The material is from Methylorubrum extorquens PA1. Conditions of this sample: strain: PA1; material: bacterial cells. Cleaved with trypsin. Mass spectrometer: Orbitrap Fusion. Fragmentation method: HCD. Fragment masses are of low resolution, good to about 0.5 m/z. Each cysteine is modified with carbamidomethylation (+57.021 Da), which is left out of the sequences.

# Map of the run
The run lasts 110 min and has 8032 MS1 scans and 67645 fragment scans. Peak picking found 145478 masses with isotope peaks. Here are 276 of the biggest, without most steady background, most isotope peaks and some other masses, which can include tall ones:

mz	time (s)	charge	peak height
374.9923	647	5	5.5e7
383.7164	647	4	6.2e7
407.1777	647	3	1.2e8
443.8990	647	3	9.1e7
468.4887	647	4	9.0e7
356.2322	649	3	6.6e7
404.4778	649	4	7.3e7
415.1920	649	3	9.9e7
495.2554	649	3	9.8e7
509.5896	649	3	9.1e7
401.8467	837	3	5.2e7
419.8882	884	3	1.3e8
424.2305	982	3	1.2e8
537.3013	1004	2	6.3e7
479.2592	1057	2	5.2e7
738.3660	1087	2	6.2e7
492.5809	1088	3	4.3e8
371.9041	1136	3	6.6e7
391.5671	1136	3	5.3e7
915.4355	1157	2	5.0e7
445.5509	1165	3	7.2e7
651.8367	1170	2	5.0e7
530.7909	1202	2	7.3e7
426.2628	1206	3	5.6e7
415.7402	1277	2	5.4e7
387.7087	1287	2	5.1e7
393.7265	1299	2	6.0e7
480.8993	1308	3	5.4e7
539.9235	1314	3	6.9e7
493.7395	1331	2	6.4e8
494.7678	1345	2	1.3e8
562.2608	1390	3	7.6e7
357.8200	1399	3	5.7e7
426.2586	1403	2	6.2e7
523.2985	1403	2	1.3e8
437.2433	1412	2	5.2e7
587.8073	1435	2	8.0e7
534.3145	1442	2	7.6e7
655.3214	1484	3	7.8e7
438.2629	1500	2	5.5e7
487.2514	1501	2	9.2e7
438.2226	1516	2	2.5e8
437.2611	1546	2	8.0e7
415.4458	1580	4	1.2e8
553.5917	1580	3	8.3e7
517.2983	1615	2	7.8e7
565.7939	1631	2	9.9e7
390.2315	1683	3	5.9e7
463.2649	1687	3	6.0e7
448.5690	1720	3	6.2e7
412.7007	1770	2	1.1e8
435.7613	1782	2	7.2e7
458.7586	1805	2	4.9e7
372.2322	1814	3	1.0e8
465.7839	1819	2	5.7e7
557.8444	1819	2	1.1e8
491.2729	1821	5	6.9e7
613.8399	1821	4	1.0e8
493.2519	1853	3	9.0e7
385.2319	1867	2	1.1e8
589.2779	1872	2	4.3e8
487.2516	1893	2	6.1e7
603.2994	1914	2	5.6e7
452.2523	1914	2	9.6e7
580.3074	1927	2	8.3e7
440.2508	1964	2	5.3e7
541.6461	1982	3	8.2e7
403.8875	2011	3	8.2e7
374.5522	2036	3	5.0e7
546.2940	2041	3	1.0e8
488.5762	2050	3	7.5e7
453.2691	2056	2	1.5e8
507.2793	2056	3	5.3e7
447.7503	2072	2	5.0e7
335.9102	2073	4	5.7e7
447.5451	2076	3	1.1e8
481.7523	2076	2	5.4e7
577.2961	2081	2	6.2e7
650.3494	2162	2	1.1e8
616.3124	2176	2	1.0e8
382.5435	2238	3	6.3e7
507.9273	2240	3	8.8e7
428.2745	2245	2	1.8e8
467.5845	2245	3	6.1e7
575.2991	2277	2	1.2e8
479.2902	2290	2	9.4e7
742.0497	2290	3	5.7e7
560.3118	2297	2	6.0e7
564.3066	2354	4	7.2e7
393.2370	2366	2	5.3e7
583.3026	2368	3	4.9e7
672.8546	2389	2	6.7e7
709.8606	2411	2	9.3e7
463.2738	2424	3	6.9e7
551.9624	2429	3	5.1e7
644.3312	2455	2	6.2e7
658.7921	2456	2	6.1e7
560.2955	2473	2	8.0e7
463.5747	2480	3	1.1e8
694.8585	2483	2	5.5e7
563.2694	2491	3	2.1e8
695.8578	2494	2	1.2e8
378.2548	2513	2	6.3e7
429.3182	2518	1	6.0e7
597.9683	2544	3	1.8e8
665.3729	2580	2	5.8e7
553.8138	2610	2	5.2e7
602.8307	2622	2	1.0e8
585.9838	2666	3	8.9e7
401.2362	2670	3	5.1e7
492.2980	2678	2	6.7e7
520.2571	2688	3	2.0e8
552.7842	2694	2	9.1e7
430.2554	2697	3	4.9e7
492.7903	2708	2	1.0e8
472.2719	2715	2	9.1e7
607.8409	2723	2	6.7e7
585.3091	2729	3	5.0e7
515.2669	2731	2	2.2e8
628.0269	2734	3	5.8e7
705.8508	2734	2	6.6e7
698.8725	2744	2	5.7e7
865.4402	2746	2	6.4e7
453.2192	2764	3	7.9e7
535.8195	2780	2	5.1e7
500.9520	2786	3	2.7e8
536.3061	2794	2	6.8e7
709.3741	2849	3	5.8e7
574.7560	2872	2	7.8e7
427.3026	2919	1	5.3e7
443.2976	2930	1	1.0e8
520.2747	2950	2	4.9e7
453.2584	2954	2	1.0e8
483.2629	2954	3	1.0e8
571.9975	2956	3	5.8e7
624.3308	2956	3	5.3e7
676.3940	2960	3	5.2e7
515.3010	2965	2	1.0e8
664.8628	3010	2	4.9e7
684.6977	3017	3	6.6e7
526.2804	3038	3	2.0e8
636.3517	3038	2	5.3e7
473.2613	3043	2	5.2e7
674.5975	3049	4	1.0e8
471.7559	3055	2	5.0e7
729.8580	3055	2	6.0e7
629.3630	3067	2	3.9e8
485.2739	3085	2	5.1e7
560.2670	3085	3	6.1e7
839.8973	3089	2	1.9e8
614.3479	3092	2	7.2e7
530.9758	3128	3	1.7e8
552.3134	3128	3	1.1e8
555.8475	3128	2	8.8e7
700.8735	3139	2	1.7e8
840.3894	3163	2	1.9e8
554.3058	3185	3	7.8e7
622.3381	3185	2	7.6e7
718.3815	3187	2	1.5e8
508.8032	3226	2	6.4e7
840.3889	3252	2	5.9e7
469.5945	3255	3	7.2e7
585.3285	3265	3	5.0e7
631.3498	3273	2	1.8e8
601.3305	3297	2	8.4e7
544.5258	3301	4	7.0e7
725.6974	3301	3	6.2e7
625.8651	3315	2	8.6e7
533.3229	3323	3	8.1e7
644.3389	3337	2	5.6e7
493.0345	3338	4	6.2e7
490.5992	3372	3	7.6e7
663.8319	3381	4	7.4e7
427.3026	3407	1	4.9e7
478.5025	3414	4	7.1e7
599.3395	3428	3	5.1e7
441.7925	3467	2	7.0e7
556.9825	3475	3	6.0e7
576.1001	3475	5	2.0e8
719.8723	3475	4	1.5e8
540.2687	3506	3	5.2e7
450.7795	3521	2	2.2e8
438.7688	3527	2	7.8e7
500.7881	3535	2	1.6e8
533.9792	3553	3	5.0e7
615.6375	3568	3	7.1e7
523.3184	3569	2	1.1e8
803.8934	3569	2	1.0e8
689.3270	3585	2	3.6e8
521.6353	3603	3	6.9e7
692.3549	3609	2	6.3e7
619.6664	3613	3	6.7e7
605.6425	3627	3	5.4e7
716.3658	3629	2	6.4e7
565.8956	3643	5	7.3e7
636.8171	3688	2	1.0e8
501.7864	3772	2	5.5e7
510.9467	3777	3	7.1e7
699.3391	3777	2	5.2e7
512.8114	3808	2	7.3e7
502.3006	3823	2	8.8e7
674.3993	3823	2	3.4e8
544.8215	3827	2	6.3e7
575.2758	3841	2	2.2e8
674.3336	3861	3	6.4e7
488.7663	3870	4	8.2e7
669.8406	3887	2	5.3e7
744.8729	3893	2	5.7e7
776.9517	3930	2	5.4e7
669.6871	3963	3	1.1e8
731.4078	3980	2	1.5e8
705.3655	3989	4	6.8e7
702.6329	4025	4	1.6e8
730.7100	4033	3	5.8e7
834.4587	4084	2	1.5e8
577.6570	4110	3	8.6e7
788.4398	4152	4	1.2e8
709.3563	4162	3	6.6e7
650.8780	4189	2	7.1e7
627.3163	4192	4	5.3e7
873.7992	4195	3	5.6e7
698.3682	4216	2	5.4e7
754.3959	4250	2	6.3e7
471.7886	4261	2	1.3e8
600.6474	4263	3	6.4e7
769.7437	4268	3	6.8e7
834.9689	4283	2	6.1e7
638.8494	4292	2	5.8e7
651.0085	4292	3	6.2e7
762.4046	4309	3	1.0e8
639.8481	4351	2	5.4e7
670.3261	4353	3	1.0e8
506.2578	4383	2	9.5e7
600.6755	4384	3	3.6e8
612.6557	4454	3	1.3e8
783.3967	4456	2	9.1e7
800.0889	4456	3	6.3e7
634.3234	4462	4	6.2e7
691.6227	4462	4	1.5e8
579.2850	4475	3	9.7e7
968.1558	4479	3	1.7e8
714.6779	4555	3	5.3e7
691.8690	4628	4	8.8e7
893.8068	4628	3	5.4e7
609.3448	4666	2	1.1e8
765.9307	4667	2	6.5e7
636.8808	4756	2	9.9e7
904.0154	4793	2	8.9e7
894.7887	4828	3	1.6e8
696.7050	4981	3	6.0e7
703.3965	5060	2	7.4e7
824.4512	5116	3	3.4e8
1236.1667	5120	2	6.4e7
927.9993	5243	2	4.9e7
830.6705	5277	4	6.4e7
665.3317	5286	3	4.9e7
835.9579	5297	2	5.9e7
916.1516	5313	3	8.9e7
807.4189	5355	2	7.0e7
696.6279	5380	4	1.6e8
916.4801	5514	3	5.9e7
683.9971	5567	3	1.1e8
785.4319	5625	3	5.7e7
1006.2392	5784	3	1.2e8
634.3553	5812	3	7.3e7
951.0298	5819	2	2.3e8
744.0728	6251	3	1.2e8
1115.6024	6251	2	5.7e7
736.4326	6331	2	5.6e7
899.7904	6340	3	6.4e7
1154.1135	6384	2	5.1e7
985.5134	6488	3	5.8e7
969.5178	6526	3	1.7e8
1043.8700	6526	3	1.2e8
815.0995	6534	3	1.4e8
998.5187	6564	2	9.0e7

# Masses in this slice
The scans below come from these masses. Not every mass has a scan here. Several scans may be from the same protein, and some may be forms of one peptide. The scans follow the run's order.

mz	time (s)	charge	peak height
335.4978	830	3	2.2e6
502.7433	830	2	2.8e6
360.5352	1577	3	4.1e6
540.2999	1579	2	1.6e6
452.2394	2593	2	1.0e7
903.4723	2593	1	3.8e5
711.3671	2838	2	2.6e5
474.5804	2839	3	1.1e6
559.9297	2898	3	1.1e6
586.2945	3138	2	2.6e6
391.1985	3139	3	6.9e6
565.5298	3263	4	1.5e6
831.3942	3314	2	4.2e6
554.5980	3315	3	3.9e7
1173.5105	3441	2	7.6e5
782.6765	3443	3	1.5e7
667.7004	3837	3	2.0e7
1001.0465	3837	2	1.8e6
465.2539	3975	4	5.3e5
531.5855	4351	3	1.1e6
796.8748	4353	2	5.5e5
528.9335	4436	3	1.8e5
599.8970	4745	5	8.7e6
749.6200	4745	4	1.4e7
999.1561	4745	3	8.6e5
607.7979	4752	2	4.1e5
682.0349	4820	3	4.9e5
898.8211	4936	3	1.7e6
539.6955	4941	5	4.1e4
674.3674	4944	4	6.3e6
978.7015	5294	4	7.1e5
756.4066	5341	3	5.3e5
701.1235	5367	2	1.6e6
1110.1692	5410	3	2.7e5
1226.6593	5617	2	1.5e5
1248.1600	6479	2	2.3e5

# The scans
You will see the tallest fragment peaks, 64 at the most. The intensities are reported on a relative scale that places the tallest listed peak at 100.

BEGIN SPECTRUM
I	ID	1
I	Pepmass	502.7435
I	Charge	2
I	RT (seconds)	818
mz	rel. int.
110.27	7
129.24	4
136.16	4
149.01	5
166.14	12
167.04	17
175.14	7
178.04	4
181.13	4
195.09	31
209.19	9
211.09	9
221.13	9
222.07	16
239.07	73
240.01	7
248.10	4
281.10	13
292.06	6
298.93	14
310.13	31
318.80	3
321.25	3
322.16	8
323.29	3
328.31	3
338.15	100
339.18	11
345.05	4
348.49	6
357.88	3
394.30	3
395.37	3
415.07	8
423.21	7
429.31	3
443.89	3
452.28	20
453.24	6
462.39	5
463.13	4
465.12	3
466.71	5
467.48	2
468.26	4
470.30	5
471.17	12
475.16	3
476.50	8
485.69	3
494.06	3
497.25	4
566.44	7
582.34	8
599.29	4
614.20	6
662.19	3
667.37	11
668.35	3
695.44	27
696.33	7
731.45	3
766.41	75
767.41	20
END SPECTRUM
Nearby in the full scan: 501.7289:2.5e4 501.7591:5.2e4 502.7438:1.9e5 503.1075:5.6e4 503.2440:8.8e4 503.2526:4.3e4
Best candidate: THAIEDYR
Conf.: almost certain, 99%
Marked peaks:
175.14  y1
338.15  y2
582.34  y4
695.44  y5
766.41  y6
452.28  y7 2+
239.07  b2
310.13  b3
423.21  b4
667.37  b6
321.25  y2-NH3
221.13  b2-H2O
211.09  a2
136.16  immonium Y
668.35  b6 13C
696.33  y5 13C
767.41  y6 13C

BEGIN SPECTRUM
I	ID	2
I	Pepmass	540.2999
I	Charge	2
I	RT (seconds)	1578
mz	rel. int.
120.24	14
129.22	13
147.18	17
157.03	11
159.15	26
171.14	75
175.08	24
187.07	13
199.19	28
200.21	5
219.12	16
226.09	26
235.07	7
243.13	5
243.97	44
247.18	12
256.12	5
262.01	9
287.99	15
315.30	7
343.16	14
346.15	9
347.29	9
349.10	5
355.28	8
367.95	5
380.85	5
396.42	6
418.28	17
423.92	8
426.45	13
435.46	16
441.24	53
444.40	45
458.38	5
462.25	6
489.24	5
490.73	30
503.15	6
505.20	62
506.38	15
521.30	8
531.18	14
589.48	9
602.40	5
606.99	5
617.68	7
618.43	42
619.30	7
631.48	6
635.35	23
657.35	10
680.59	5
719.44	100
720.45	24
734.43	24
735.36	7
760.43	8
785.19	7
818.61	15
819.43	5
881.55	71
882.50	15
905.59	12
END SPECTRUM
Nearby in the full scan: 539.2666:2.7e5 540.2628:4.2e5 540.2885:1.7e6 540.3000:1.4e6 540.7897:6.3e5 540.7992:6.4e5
Best candidate: VVFVNKMDK
Conf.: almost certain, 99%
Marked peaks:
147.18  y1
521.30  y4
635.35  y5
734.43  y6
367.95  y6 2+
881.55  y7
441.24  y7 2+
490.73  y8 2+
199.19  b2
346.15  b3
818.61  b7
129.22  y1-H2O
171.14  a2
120.24  immonium F
735.36  y6 13C
819.43  b7 13C
882.50  y7 13C

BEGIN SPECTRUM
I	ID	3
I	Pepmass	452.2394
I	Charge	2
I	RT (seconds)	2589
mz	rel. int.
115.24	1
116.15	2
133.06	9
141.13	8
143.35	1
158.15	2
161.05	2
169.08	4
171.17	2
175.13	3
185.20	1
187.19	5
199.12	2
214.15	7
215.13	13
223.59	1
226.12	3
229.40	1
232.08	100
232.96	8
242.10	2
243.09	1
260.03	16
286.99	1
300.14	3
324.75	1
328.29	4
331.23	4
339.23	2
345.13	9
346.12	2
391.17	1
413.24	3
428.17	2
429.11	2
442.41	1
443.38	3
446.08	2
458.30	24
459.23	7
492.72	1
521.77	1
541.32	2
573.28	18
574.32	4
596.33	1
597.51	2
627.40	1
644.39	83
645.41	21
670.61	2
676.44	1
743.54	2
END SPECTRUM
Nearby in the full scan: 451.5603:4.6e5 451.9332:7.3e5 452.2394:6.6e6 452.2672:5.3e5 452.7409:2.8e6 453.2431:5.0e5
Best candidate: CVADIIGR
Conf.: almost certain, 99%
Marked peaks:
175.13  y1
345.13  y3
458.30  y4
573.28  y5
644.39  y6
743.54  y7
260.03  b2
331.23  b3
158.15  y1-NH3
214.15  y2-H2O
215.13  y2-NH3
328.29  y3-NH3
133.06  a1
232.08  y2 or a2
443.38  p-H2O 2+
459.23  y4 13C
574.32  y5 13C
645.41  y6 13C

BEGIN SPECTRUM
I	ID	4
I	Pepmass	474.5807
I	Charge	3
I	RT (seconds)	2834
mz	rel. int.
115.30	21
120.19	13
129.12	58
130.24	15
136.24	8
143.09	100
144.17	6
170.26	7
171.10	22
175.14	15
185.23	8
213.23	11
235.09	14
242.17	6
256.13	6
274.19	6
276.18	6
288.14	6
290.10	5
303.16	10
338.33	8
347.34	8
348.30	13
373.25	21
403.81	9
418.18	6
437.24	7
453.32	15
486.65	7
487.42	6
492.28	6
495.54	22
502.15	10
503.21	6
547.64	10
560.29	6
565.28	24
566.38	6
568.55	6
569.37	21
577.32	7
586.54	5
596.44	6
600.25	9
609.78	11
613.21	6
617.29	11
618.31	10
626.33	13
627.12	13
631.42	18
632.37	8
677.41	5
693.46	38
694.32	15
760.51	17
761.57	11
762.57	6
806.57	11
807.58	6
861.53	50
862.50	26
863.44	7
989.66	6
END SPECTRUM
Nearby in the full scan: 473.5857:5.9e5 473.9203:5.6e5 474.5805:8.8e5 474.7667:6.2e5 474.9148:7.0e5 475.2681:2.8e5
Best candidate: GLDFKTEEEVVR
Conf.: almost certain, 99%
Marked peaks:
175.14  y1
274.19  y2
373.25  y3
631.42  y5
760.51  y6
861.53  y7
989.66  y8
495.54  y8 2+
626.33  y10 2+
171.10  b2
143.09  a2
120.19  immonium F
632.37  y5 13C
761.57  y6 13C
862.50  y7 13C

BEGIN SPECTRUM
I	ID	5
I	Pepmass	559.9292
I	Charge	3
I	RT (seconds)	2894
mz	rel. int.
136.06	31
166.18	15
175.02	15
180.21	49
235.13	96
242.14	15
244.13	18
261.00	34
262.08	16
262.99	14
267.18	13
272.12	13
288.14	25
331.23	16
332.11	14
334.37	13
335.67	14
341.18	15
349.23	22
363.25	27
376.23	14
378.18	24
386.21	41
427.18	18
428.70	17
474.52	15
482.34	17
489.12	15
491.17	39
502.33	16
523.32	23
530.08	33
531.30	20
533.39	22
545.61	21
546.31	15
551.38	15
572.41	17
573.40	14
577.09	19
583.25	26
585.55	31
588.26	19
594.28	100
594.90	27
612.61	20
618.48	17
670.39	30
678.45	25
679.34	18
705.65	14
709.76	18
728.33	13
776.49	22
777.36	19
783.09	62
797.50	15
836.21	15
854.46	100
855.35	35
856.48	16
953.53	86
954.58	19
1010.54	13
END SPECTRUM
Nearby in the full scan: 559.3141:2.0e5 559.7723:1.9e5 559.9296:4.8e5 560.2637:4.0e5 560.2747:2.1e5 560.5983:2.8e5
Best candidate: IM(ox)DDPHVGTITFCR
Conf.: almost certain, 99%
Marked peaks:
175.02  y1
482.34  y3
583.25  y4
797.50  y6
854.46  y7
953.53  y8
594.28  y10 2+
783.09  y13 2+
261.00  b2
376.23  b3
491.17  b4
588.26  b5
363.25  b6 2+
855.35  y7 13C
954.58  y8 13C

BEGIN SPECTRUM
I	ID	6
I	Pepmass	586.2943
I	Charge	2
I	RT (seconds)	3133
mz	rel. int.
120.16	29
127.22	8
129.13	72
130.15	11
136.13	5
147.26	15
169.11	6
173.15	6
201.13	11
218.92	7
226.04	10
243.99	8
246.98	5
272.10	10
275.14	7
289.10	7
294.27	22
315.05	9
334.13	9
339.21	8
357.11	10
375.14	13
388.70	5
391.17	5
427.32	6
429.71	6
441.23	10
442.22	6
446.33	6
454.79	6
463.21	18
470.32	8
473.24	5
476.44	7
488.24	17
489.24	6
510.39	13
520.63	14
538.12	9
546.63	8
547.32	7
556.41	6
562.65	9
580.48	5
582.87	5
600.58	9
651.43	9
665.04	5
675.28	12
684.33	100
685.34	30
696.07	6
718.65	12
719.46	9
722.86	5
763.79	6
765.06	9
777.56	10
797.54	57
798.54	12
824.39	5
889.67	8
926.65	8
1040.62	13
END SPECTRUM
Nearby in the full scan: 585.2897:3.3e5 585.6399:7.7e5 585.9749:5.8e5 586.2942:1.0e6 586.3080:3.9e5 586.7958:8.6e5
Best candidate: MDKIGADFFK
Conf.: almost certain, 99%
Marked peaks:
147.26  y1
294.27  y2
441.23  y3
556.41  y4
684.33  y6
797.54  y7
463.21  y8 2+
1040.62  y9
246.98  b2
375.14  b3
488.24  b4
129.13  y1-H2O
357.11  b3-H2O
470.32  b4-H2O
120.16  immonium F
489.24  b4 13C
685.34  y6 13C
798.54  y7 13C

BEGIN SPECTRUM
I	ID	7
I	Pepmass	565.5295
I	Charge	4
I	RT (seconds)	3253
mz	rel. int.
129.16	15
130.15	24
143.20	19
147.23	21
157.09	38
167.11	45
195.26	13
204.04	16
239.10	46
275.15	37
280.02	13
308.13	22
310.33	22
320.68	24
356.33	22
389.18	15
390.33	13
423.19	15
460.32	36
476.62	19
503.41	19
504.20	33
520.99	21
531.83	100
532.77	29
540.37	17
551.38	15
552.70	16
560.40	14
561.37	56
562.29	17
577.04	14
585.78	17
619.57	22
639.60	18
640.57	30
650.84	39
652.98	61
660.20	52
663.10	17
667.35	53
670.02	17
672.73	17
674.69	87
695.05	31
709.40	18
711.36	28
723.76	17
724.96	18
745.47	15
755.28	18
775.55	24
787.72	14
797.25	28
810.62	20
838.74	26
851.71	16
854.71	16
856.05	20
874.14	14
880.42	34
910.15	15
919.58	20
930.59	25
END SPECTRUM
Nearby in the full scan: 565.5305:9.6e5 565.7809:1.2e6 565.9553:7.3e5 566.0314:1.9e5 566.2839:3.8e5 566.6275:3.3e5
Against scan 1, the neutral mass is about 1254.62 Da heavier. The peaks in common include that scan's b2, b4 and b6.
Best candidate: THAIEDYRNFGIMAHIDAGK
Conf.: almost certain, 99%
Marked peaks:
147.23  y1
204.04  y2
275.15  y3
503.41  y5
320.68  y6 2+
711.36  y7
356.33  y7 2+
797.25  y14 2+
531.83  y14 3+
854.71  y15 2+
650.84  y17 3+
674.69  y18 3+
239.10  b2
423.19  b4
667.35  b6
652.98  b11 2+
709.40  b12 2+
810.62  b14 2+
129.16  y1-H2O
130.15  y1-NH3
561.37  p-H2O 4+

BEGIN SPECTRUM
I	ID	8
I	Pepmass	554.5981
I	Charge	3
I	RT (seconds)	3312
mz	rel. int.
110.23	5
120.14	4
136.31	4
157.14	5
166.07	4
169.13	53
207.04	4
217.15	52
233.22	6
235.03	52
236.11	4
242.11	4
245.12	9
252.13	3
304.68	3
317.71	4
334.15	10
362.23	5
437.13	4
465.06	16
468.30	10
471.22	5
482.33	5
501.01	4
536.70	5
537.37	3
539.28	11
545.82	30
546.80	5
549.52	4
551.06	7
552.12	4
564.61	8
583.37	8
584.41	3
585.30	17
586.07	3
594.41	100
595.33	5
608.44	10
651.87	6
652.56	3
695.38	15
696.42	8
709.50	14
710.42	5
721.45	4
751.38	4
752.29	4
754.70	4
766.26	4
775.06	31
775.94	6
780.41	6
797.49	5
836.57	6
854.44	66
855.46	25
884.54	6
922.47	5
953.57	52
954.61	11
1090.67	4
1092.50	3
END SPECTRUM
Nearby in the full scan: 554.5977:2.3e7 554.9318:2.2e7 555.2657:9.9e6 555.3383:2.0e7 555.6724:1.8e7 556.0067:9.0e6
Relative to scan 5, this peptide measures about 15.99 Da lighter. Recurring here: scan 5's y3, y4, y6, y7, y8 and y10 2+. Moved by the same mass, divided by the ion's charge: scan 5's b2 to 245.12, y13 2+ to 775.06.
Best candidate: IMDDPHVGTITFCR
Conf.: almost certain, 99%
Marked peaks:
482.33  y3
583.37  y4
797.49  y6
854.44  y7
953.57  y8
1090.67  y9
545.82  y9 2+
594.41  y10 2+
651.87  y11 2+
775.06  y13 2+
245.12  b2
157.14  y1-H2O
468.30  y8-H2O 2+
585.30  y10-H2O 2+
217.15  a2
709.50  y12 2+ or b6
110.23  immonium H
120.14  immonium F
584.41  y4 13C
855.46  y7 13C
954.61  y8 13C

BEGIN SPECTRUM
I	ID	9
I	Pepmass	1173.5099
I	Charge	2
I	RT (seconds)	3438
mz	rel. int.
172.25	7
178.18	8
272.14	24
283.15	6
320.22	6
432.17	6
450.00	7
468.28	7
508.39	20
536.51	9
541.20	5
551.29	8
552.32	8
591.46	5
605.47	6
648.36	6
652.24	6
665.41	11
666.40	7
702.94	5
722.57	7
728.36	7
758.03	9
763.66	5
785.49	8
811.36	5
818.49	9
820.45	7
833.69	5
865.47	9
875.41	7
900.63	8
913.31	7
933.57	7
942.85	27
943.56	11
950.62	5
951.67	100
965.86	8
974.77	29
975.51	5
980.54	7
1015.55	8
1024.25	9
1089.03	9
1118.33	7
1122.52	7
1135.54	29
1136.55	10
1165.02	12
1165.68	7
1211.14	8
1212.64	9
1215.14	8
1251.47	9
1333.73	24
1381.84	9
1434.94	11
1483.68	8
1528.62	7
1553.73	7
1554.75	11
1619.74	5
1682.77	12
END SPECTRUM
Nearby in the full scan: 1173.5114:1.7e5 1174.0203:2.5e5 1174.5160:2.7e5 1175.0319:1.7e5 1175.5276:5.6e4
Best candidate: IGEVHEGAATMDWMEQEQER
Conf.: almost certain, 99%
Marked peaks:
818.49  y6
1135.54  y8
1381.84  y10
1553.73  y12
974.77  y16 2+
1024.25  y17 2+
536.51  b5
665.41  b6
722.57  b7
1528.62  b14
648.36  b6-NH3
272.14  a3
508.39  a5
1136.55  y8 13C

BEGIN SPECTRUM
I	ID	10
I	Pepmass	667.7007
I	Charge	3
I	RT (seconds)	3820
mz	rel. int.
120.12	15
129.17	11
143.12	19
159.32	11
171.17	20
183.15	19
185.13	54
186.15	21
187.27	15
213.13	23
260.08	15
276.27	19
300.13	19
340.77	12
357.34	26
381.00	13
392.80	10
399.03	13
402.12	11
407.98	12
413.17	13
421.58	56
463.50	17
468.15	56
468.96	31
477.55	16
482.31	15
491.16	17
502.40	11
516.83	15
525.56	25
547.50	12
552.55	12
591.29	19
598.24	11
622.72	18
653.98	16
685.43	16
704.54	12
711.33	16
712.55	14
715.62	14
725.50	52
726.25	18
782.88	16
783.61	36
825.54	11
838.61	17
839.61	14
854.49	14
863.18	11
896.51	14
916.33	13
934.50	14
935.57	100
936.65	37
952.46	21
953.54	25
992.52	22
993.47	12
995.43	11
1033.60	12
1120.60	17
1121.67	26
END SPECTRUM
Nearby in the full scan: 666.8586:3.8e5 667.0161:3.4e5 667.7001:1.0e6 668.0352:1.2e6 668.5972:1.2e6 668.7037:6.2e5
Best candidate: VAGKPVCLQLPIGAESSFK
Conf.: almost certain, 99%
Marked peaks:
838.61  y8
935.57  y9
916.33  y17 2+
171.17  b2
552.55  b6
825.54  b8
953.54  b9
477.55  b9 2+
854.49  b17 2+
129.17  y1-H2O
276.27  y2-H2O
143.12  a2
468.15  y4 or y9 2+
725.50  y7 or y13 2+
120.12  immonium F
936.65  y9 13C

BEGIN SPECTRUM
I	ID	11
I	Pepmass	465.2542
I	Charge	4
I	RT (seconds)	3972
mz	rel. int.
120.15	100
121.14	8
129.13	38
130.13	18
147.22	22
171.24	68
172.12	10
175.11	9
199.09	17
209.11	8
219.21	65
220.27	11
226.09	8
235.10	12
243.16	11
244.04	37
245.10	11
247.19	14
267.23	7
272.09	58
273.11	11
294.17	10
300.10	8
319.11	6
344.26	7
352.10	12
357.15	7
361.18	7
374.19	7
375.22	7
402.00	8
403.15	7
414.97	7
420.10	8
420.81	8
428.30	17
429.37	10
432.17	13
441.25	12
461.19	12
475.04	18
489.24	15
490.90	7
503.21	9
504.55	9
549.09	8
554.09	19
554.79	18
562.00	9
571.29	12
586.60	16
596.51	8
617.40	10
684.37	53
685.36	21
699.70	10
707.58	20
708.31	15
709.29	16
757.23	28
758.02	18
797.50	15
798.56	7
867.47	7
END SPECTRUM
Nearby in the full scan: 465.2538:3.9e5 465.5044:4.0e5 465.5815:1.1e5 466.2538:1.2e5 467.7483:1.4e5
Relative to scan 6, this peptide measures about 686.41 Da heavier. Recurring here: scan 6's y1, y2, y3, y6 and y7.
Best candidate: VVFVNKMDKIGADFFK
Conf.: almost certain, 99%
Marked peaks:
147.22  y1
294.17  y2
441.25  y3
684.37  y6
797.50  y7
586.60  y10 2+
707.58  y12 2+
757.23  y13 2+
199.09  b2
344.26  b6 2+
709.29  b13 2+
129.13  y1-H2O
171.24  a2
120.15  immonium F
685.36  y6 13C
798.56  y7 13C

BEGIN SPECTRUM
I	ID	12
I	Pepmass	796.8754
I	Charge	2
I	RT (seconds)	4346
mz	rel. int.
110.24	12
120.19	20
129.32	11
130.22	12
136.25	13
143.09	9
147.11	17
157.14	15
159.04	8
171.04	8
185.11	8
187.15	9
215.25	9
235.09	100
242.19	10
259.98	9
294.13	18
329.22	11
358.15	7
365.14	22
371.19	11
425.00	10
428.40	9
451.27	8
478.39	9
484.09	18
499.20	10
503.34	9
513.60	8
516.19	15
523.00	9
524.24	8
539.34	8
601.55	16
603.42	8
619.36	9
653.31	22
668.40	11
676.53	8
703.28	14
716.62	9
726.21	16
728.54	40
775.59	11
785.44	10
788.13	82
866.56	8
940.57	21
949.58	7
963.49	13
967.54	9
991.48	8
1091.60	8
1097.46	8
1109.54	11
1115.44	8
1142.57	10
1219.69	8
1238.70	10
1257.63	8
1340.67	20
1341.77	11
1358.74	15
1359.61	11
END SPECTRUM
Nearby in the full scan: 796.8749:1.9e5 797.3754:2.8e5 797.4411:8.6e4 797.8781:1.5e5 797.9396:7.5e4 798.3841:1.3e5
Best candidate: HPTDSDPFSMLAFK
Conf.: almost certain, 99%
Marked peaks:
147.11  y1
294.13  y2
365.14  y3
478.39  y4
940.57  y8
1142.57  y10
1257.63  y11
1358.74  y12
728.54  y13 2+
235.09  b2
451.27  b4
653.31  b6
1115.44  b10
1340.67  y12-H2O
1097.46  b10-H2O
788.13  p-H2O 2+
120.19  immonium F
1341.77  y12-H2O 13C
1359.61  y12 13C

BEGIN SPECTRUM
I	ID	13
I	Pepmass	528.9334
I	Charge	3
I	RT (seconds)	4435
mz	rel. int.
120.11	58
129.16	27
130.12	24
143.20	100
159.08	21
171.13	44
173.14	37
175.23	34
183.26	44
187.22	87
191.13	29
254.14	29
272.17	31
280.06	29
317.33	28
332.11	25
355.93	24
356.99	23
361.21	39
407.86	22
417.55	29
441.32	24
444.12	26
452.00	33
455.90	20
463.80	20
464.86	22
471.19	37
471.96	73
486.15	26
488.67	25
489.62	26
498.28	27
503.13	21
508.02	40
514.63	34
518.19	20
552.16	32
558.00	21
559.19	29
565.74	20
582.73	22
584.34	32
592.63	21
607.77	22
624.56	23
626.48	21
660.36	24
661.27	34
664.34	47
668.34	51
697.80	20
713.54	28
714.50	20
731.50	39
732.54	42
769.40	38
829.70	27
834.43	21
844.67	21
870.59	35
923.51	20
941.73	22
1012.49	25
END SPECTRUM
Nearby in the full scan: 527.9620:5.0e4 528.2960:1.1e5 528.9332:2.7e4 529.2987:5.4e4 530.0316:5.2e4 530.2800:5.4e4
Best candidate: GITITSAATTCFWR
Conf.: almost certain, 99%
Marked peaks:
175.23  y1
361.21  y2
668.34  y4
769.40  y5
870.59  y6
471.19  y7 2+
1012.49  y8
171.13  b2
272.17  b3
254.14  b3-H2O
143.20  a2
120.11  immonium F
159.08  immonium W

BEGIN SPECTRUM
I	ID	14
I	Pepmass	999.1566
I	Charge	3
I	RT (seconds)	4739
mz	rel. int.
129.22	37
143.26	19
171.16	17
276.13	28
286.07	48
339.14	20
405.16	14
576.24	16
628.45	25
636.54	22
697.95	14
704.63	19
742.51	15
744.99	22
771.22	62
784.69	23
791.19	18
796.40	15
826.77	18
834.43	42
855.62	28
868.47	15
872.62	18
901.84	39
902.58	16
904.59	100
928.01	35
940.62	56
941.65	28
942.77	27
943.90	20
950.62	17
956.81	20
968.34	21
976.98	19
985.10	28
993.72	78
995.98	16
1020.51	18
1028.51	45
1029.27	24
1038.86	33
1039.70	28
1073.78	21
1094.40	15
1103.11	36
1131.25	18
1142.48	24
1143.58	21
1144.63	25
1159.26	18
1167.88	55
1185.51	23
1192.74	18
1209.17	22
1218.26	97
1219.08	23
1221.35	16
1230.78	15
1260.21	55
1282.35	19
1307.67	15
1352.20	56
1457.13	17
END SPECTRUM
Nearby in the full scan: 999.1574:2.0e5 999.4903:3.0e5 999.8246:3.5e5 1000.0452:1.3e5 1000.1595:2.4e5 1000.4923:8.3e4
Best candidate: GLDFKTEEEVVRHPTDSDPFSMLAFK
Conf.: highly likely, 90%
Marked peaks:
940.62  y8
1142.48  y10
1038.86  y18 2+
1103.11  y19 2+
1167.88  y20 2+
1218.26  y21 2+
1282.35  y22 2+
171.16  b2
286.07  b3
791.19  b7
771.22  b13 2+
1028.51  b18 2+
901.84  b24 3+
950.62  b25 3+
276.13  y2-H2O
1209.17  y21-H2O 2+
405.16  a4
941.65  y8 13C
1143.58  y10 13C

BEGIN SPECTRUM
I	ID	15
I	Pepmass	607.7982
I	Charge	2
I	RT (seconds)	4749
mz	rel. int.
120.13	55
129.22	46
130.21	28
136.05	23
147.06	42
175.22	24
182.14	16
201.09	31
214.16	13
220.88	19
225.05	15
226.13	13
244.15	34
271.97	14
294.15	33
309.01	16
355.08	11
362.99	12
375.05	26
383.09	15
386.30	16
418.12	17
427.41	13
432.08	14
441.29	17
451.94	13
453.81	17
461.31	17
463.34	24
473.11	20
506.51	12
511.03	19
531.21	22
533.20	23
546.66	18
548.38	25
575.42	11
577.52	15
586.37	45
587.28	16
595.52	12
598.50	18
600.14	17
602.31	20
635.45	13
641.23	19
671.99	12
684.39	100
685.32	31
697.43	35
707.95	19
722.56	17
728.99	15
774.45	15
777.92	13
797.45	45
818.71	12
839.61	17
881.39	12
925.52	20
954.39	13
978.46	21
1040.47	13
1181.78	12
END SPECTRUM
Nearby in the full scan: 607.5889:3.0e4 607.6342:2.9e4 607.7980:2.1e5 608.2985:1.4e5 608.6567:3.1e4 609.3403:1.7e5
Against scan 6, the neutral mass is about 43.01 Da heavier. Shared peaks include scan 6's y2, y3, y6, y7, y8 2+ and y9. Shifted by that mass: scan 6's b3 to 418.12, b4 to 531.21.
Best candidate: (carb)-MDKIGADFFK
Conf.: highly likely, 85%
Marked peaks:
294.15  y2
441.29  y3
684.39  y6
797.45  y7
925.52  y8
463.34  y8 2+
1040.47  y9
418.12  b3
531.21  b4
774.45  b7
129.22  y1-H2O
641.23  b6-H2O
147.06  a1 or y1
120.13  immonium F
685.32  y6 13C

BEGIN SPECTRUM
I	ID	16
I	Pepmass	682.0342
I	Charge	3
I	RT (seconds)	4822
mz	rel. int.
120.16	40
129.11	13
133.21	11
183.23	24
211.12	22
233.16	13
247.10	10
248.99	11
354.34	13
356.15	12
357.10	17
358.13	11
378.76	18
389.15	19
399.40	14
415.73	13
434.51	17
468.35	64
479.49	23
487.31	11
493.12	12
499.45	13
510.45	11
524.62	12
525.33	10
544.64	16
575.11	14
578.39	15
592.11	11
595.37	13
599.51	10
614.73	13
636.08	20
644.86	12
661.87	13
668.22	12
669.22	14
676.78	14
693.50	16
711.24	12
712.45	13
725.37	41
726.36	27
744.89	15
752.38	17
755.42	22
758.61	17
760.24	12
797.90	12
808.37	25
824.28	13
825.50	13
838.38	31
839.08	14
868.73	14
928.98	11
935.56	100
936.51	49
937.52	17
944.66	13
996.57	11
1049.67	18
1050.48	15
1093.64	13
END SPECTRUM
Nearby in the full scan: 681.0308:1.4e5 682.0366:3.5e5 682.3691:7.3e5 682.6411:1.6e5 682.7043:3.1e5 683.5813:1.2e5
Against scan 10, this peptide measures about 43.00 Da heavier. The peaks in common include scan 10's y8 and y9. Moved by the same mass: scan 10's b6 to 595.37, b9 to 996.57.
Best candidate: (carb)-VAGKPVCLQLPIGAESSFK
Conf.: highly likely, 85%
Marked peaks:
668.22  y6
725.37  y7
838.38  y8
935.56  y9
399.40  b4
595.37  b6
755.42  b7
996.57  b9
129.11  y1-H2O
578.39  b6-NH3
468.35  y4 or y9 2+
120.16  immonium F
936.51  y9 13C

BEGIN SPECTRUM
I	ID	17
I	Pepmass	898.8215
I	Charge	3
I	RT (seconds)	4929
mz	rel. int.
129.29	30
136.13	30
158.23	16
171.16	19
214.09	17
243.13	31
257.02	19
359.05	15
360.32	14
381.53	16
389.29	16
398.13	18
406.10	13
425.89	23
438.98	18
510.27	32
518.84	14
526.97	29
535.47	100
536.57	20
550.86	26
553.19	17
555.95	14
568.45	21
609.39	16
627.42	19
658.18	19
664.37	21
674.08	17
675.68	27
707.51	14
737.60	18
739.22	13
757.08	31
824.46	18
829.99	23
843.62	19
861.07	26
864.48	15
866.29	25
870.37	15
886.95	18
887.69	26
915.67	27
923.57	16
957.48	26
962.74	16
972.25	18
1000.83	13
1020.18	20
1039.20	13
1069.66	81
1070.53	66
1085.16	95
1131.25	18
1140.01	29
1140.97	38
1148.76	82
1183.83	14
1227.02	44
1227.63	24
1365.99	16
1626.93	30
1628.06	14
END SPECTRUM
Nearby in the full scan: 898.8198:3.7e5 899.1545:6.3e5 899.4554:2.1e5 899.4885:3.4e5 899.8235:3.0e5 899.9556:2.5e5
Best candidate: NKGVQPLLDAVVDYLPSPADRGEIK
Conf.: almost certain, 99%
Marked peaks:
389.29  y3
972.25  y9
1069.66  y10
535.47  y10 2+
829.99  y15 2+
1148.76  y21 2+
1227.02  y23 2+
861.07  y24 3+
243.13  b2
737.60  b7
425.89  b8 2+
518.84  b10 2+
568.45  b11 2+
675.68  b13 2+
757.08  b14 2+
664.37  y12-H2O 2+
510.27  b5-NH3
136.13  immonium Y
1070.53  y10 13C

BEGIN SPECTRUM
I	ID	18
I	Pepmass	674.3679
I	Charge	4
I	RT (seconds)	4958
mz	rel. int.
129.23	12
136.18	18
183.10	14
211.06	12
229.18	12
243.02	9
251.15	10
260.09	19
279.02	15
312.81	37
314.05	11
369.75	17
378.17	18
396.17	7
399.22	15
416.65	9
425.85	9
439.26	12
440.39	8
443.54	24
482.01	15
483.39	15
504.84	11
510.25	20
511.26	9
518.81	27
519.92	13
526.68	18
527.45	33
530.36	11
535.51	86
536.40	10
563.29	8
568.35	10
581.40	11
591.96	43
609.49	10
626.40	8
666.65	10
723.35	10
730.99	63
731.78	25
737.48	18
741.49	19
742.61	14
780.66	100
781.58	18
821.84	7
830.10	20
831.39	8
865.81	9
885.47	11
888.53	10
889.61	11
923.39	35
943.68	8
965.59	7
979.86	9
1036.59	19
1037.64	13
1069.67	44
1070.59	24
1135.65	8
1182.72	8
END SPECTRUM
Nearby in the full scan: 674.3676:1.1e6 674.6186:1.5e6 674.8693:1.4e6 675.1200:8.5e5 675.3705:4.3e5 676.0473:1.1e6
Same neutral mass as scan 17, in a different charge state and at about the same time. Shared peaks include scan 17's b7, b8 2+, b10 2+, b11 2+, y10, y10 2+ and y15 2+.
Best candidate: NKGVQPLLDAVVDYLPSPADRGEIK
Conf.: almost certain, 99%
Marked peaks:
260.09  y2
885.47  y8
1069.67  y10
535.51  y10 2+
1182.72  y11
591.96  y11 2+
730.99  y13 2+
780.66  y14 2+
830.10  y15 2+
865.81  y16 2+
923.39  y17 2+
979.86  y18 2+
399.22  b4
527.45  b5
312.81  b6 2+
737.48  b7
425.85  b8 2+
965.59  b9
483.39  b9 2+
1036.59  b10
518.81  b10 2+
1135.65  b11
568.35  b11 2+
129.23  y1-H2O
666.65  b13-H2O 2+
443.54  y8 2+ or y12-H2O 3+
136.18  immonium Y
1037.64  b10 13C
1070.59  y10 13C

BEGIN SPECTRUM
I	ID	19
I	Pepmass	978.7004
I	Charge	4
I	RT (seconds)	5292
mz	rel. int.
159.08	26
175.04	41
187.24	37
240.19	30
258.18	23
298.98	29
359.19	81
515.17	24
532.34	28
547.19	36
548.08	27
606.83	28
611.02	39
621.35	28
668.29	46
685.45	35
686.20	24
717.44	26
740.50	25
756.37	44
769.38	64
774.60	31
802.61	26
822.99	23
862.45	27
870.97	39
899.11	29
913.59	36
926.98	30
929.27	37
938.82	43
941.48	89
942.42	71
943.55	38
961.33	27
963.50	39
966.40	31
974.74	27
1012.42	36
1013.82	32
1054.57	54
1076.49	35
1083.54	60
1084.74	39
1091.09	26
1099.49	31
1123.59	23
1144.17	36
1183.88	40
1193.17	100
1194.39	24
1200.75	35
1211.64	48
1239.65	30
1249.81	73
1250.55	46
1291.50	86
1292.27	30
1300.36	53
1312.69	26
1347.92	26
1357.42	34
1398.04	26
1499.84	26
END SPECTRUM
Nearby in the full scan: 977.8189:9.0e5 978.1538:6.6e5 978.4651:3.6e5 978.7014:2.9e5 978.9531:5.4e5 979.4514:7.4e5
Relative to scan 13, this peptide measures about 2326.99 Da heavier. The peaks in common include scan 13's y1, y4, y5 and y8.
Best candidate: IGEVHEGAATMDWMEQEQERGITITSAATTCFWR
Conf.: highly likely, 90%
Marked peaks:
175.04  y1
668.29  y4
769.38  y5
941.48  y7
1012.42  y8
1099.49  y9
1200.75  y10
870.97  y15 2+
1083.54  y28 3+
1211.64  b12
1249.81  b22 2+
1300.36  b23 2+
1347.92  b24-H2O 2+
159.08  immonium W

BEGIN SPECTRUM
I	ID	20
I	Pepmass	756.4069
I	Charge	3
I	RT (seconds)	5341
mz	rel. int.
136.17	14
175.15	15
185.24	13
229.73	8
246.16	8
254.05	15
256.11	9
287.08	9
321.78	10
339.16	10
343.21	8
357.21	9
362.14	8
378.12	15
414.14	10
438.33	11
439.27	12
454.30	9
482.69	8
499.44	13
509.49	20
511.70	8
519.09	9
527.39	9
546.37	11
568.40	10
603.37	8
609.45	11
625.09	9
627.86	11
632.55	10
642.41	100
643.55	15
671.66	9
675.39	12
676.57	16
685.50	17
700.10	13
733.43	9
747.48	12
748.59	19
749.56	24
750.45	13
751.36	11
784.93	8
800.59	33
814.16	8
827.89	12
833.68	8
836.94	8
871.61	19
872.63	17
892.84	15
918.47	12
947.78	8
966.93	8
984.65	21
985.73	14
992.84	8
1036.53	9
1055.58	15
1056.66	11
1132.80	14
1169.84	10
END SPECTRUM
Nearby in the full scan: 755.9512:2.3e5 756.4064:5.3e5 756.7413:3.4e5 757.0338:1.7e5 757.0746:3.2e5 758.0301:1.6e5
Against scan 18, this peptide measures about 427.24 Da lighter. Recurring here: that scan's b5, b10, b10 2+ and b11 2+. Moved by the same mass, divided by the ion's charge: scan 18's y10 to 642.41 (y6 here), y10 2+ to 321.78 (y6 2+ here).
Best candidate: NKGVQPLLDAVVDYLPSPADR
Conf.: highly likely, 90%
Marked peaks:
175.15  y1
229.73  y4 2+
642.41  y6
321.78  y6 2+
918.47  y8
1132.80  y10
984.65  y18 2+
527.39  b5
1036.53  b10
519.09  b10 2+
568.40  b11 2+
675.39  b13 2+
343.21  y3-H2O
833.68  b8-NH3
136.17  immonium Y
643.55  y6 13C

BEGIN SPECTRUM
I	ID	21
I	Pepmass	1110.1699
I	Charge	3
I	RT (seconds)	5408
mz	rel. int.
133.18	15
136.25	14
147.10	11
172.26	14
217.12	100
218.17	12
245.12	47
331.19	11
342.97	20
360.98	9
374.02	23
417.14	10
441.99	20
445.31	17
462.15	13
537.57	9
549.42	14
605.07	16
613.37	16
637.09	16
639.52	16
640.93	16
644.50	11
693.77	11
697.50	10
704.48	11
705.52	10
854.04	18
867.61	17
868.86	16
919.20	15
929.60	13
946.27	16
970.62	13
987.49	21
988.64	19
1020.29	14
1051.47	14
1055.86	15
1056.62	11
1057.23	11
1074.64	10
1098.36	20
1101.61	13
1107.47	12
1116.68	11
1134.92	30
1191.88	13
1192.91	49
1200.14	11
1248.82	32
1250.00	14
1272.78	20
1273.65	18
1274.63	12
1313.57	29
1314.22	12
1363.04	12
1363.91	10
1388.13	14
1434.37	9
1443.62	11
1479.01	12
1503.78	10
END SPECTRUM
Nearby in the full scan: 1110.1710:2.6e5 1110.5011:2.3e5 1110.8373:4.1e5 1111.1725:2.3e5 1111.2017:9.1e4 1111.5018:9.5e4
Best candidate: MIEACVELDDDAMTAYLDGVEPDEETLRK
Conf.: almost certain, 99%
Marked peaks:
147.10  y1
987.49  y8
1116.68  y9
1272.78  y11
637.09  y11 2+
1134.92  y20 2+
1191.88  y21 2+
1248.82  y22 2+
1313.57  y23 2+
1363.04  y24 2+
245.12  b2
374.02  b3
445.31  b4
605.07  b5
704.48  b6
946.27  b8
1107.47  b20 2+
217.12  a2
417.14  a4 or b7 2+
136.25  immonium Y
1273.65  y11 13C

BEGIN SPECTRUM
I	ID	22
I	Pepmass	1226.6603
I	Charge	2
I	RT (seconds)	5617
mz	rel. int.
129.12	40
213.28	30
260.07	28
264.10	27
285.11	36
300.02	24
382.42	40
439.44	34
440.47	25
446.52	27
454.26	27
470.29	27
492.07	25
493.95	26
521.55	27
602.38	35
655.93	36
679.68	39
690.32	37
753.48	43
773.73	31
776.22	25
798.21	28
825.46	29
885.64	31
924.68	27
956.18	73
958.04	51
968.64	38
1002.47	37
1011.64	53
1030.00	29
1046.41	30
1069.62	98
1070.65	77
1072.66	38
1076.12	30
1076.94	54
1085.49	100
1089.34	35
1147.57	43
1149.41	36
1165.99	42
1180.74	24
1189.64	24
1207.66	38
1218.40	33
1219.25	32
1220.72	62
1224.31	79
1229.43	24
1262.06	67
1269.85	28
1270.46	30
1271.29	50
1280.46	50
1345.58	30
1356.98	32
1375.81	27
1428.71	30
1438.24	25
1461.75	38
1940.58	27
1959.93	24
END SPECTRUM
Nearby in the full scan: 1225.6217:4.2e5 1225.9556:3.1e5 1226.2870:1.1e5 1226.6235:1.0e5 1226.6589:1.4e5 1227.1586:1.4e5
Relative to scan 18, the neutral mass is about 242.14 Da lighter. Recurring here: scan 18's y2, y8 and y10. Shifted by that mass: scan 18's b5 to 285.11 (b3 here).
Best candidate: GVQPLLDAVVDYLPSPADRGEIK
Conf.: highly likely, 90%
Marked peaks:
260.07  y2
446.52  y4
602.38  y5
885.64  y8
1069.62  y10
1345.58  y12
285.11  b3
382.42  b4
1270.46  b12
776.22  b8-H2O
129.12  a2
1070.65  y10 13C

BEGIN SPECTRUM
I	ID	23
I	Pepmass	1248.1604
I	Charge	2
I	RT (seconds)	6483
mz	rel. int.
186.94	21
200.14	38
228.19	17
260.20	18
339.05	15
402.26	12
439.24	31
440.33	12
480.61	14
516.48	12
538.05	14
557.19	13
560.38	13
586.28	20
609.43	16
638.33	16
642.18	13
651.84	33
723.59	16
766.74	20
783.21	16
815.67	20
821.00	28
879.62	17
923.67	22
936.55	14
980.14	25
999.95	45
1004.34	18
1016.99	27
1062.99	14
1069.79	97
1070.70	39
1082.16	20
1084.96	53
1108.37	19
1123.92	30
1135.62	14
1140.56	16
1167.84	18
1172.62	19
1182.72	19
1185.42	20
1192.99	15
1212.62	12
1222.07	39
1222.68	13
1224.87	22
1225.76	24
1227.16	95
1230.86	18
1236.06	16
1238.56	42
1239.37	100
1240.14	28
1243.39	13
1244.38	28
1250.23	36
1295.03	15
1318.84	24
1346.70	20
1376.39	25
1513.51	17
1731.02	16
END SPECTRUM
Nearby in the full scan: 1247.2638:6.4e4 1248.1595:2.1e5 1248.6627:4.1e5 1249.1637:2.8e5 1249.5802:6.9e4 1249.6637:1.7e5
Best candidate: (carb)-GVQPLLDAVVDYLPSPADRGEIK
Conf.: less likely, 35%
Marked peaks:
260.20  y2
1069.79  y10
1182.72  y11
1084.96  y20 2+
200.14  b2
651.84  b6
766.74  b7
936.55  b9
1239.37  p-H2O 2+
1070.70  y10 13C

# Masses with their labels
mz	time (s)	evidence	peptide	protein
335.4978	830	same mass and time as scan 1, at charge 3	THAIEDYR	fusA
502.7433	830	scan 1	THAIEDYR	fusA
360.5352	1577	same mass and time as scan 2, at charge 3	VVFVNKMDK	fusA
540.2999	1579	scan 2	VVFVNKMDK	fusA
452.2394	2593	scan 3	CVADIIGR	fusA
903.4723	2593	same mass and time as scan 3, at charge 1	CVADIIGR	fusA
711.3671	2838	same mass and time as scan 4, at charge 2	GLDFKTEEEVVR	fusA
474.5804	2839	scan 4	GLDFKTEEEVVR	fusA
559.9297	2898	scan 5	IM(ox)DDPHVGTITFCR	fusA
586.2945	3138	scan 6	MDKIGADFFK	fusA
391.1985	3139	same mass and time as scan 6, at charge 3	MDKIGADFFK	fusA
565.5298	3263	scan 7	THAIEDYRNFGIMAHIDAGK	fusA
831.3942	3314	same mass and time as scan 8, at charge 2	IMDDPHVGTITFCR	fusA
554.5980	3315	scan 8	IMDDPHVGTITFCR	fusA
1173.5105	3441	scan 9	IGEVHEGAATMDWMEQEQER	fusA
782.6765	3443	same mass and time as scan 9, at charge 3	IGEVHEGAATMDWMEQEQER	fusA
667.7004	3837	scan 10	VAGKPVCLQLPIGAESSFK	fusA
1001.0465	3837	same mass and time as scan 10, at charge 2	VAGKPVCLQLPIGAESSFK	fusA
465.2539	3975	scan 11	VVFVNKMDKIGADFFK	fusA
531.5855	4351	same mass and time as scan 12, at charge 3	HPTDSDPFSMLAFK	fusA
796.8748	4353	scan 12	HPTDSDPFSMLAFK	fusA
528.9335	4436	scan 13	GITITSAATTCFWR	fusA
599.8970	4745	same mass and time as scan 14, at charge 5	GLDFKTEEEVVRHPTDSDPFSMLAFK	fusA
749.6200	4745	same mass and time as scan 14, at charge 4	GLDFKTEEEVVRHPTDSDPFSMLAFK	fusA
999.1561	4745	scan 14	GLDFKTEEEVVRHPTDSDPFSMLAFK	fusA
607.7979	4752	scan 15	(carb)-MDKIGADFFK	fusA
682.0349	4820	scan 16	(carb)-VAGKPVCLQLPIGAESSFK	fusA
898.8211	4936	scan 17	NKGVQPLLDAVVDYLPSPADRGEIK	fusA
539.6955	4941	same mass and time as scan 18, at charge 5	NKGVQPLLDAVVDYLPSPADRGEIK	fusA
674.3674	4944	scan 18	NKGVQPLLDAVVDYLPSPADRGEIK	fusA
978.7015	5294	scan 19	IGEVHEGAATMDWMEQEQERGITITSAATTCFWR	fusA
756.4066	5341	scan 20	NKGVQPLLDAVVDYLPSPADR	fusA
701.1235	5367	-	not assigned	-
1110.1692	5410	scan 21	MIEACVELDDDAMTAYLDGVEPDEETLRK	fusA
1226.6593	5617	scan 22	GVQPLLDAVVDYLPSPADRGEIK	fusA
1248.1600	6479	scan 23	(carb)-GVQPLLDAVVDYLPSPADRGEIK (only a guess)	fusA, if the peptide is right

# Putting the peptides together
- Scans 1, 2, 3, 4, 5, 6, 7, 8, 9, 10, 11, 12, 13, 14, 15, 16, 17, 18, 19, 20, 21 and 22: 18 peptides of Elongation factor G (fusA, A9W4P8, Methylorubrum extorquens). These scans cover residues 4-23, 40-73, 131-173, 215-243 and 265-329 of its 691 residues. Scan 23 may belong here too.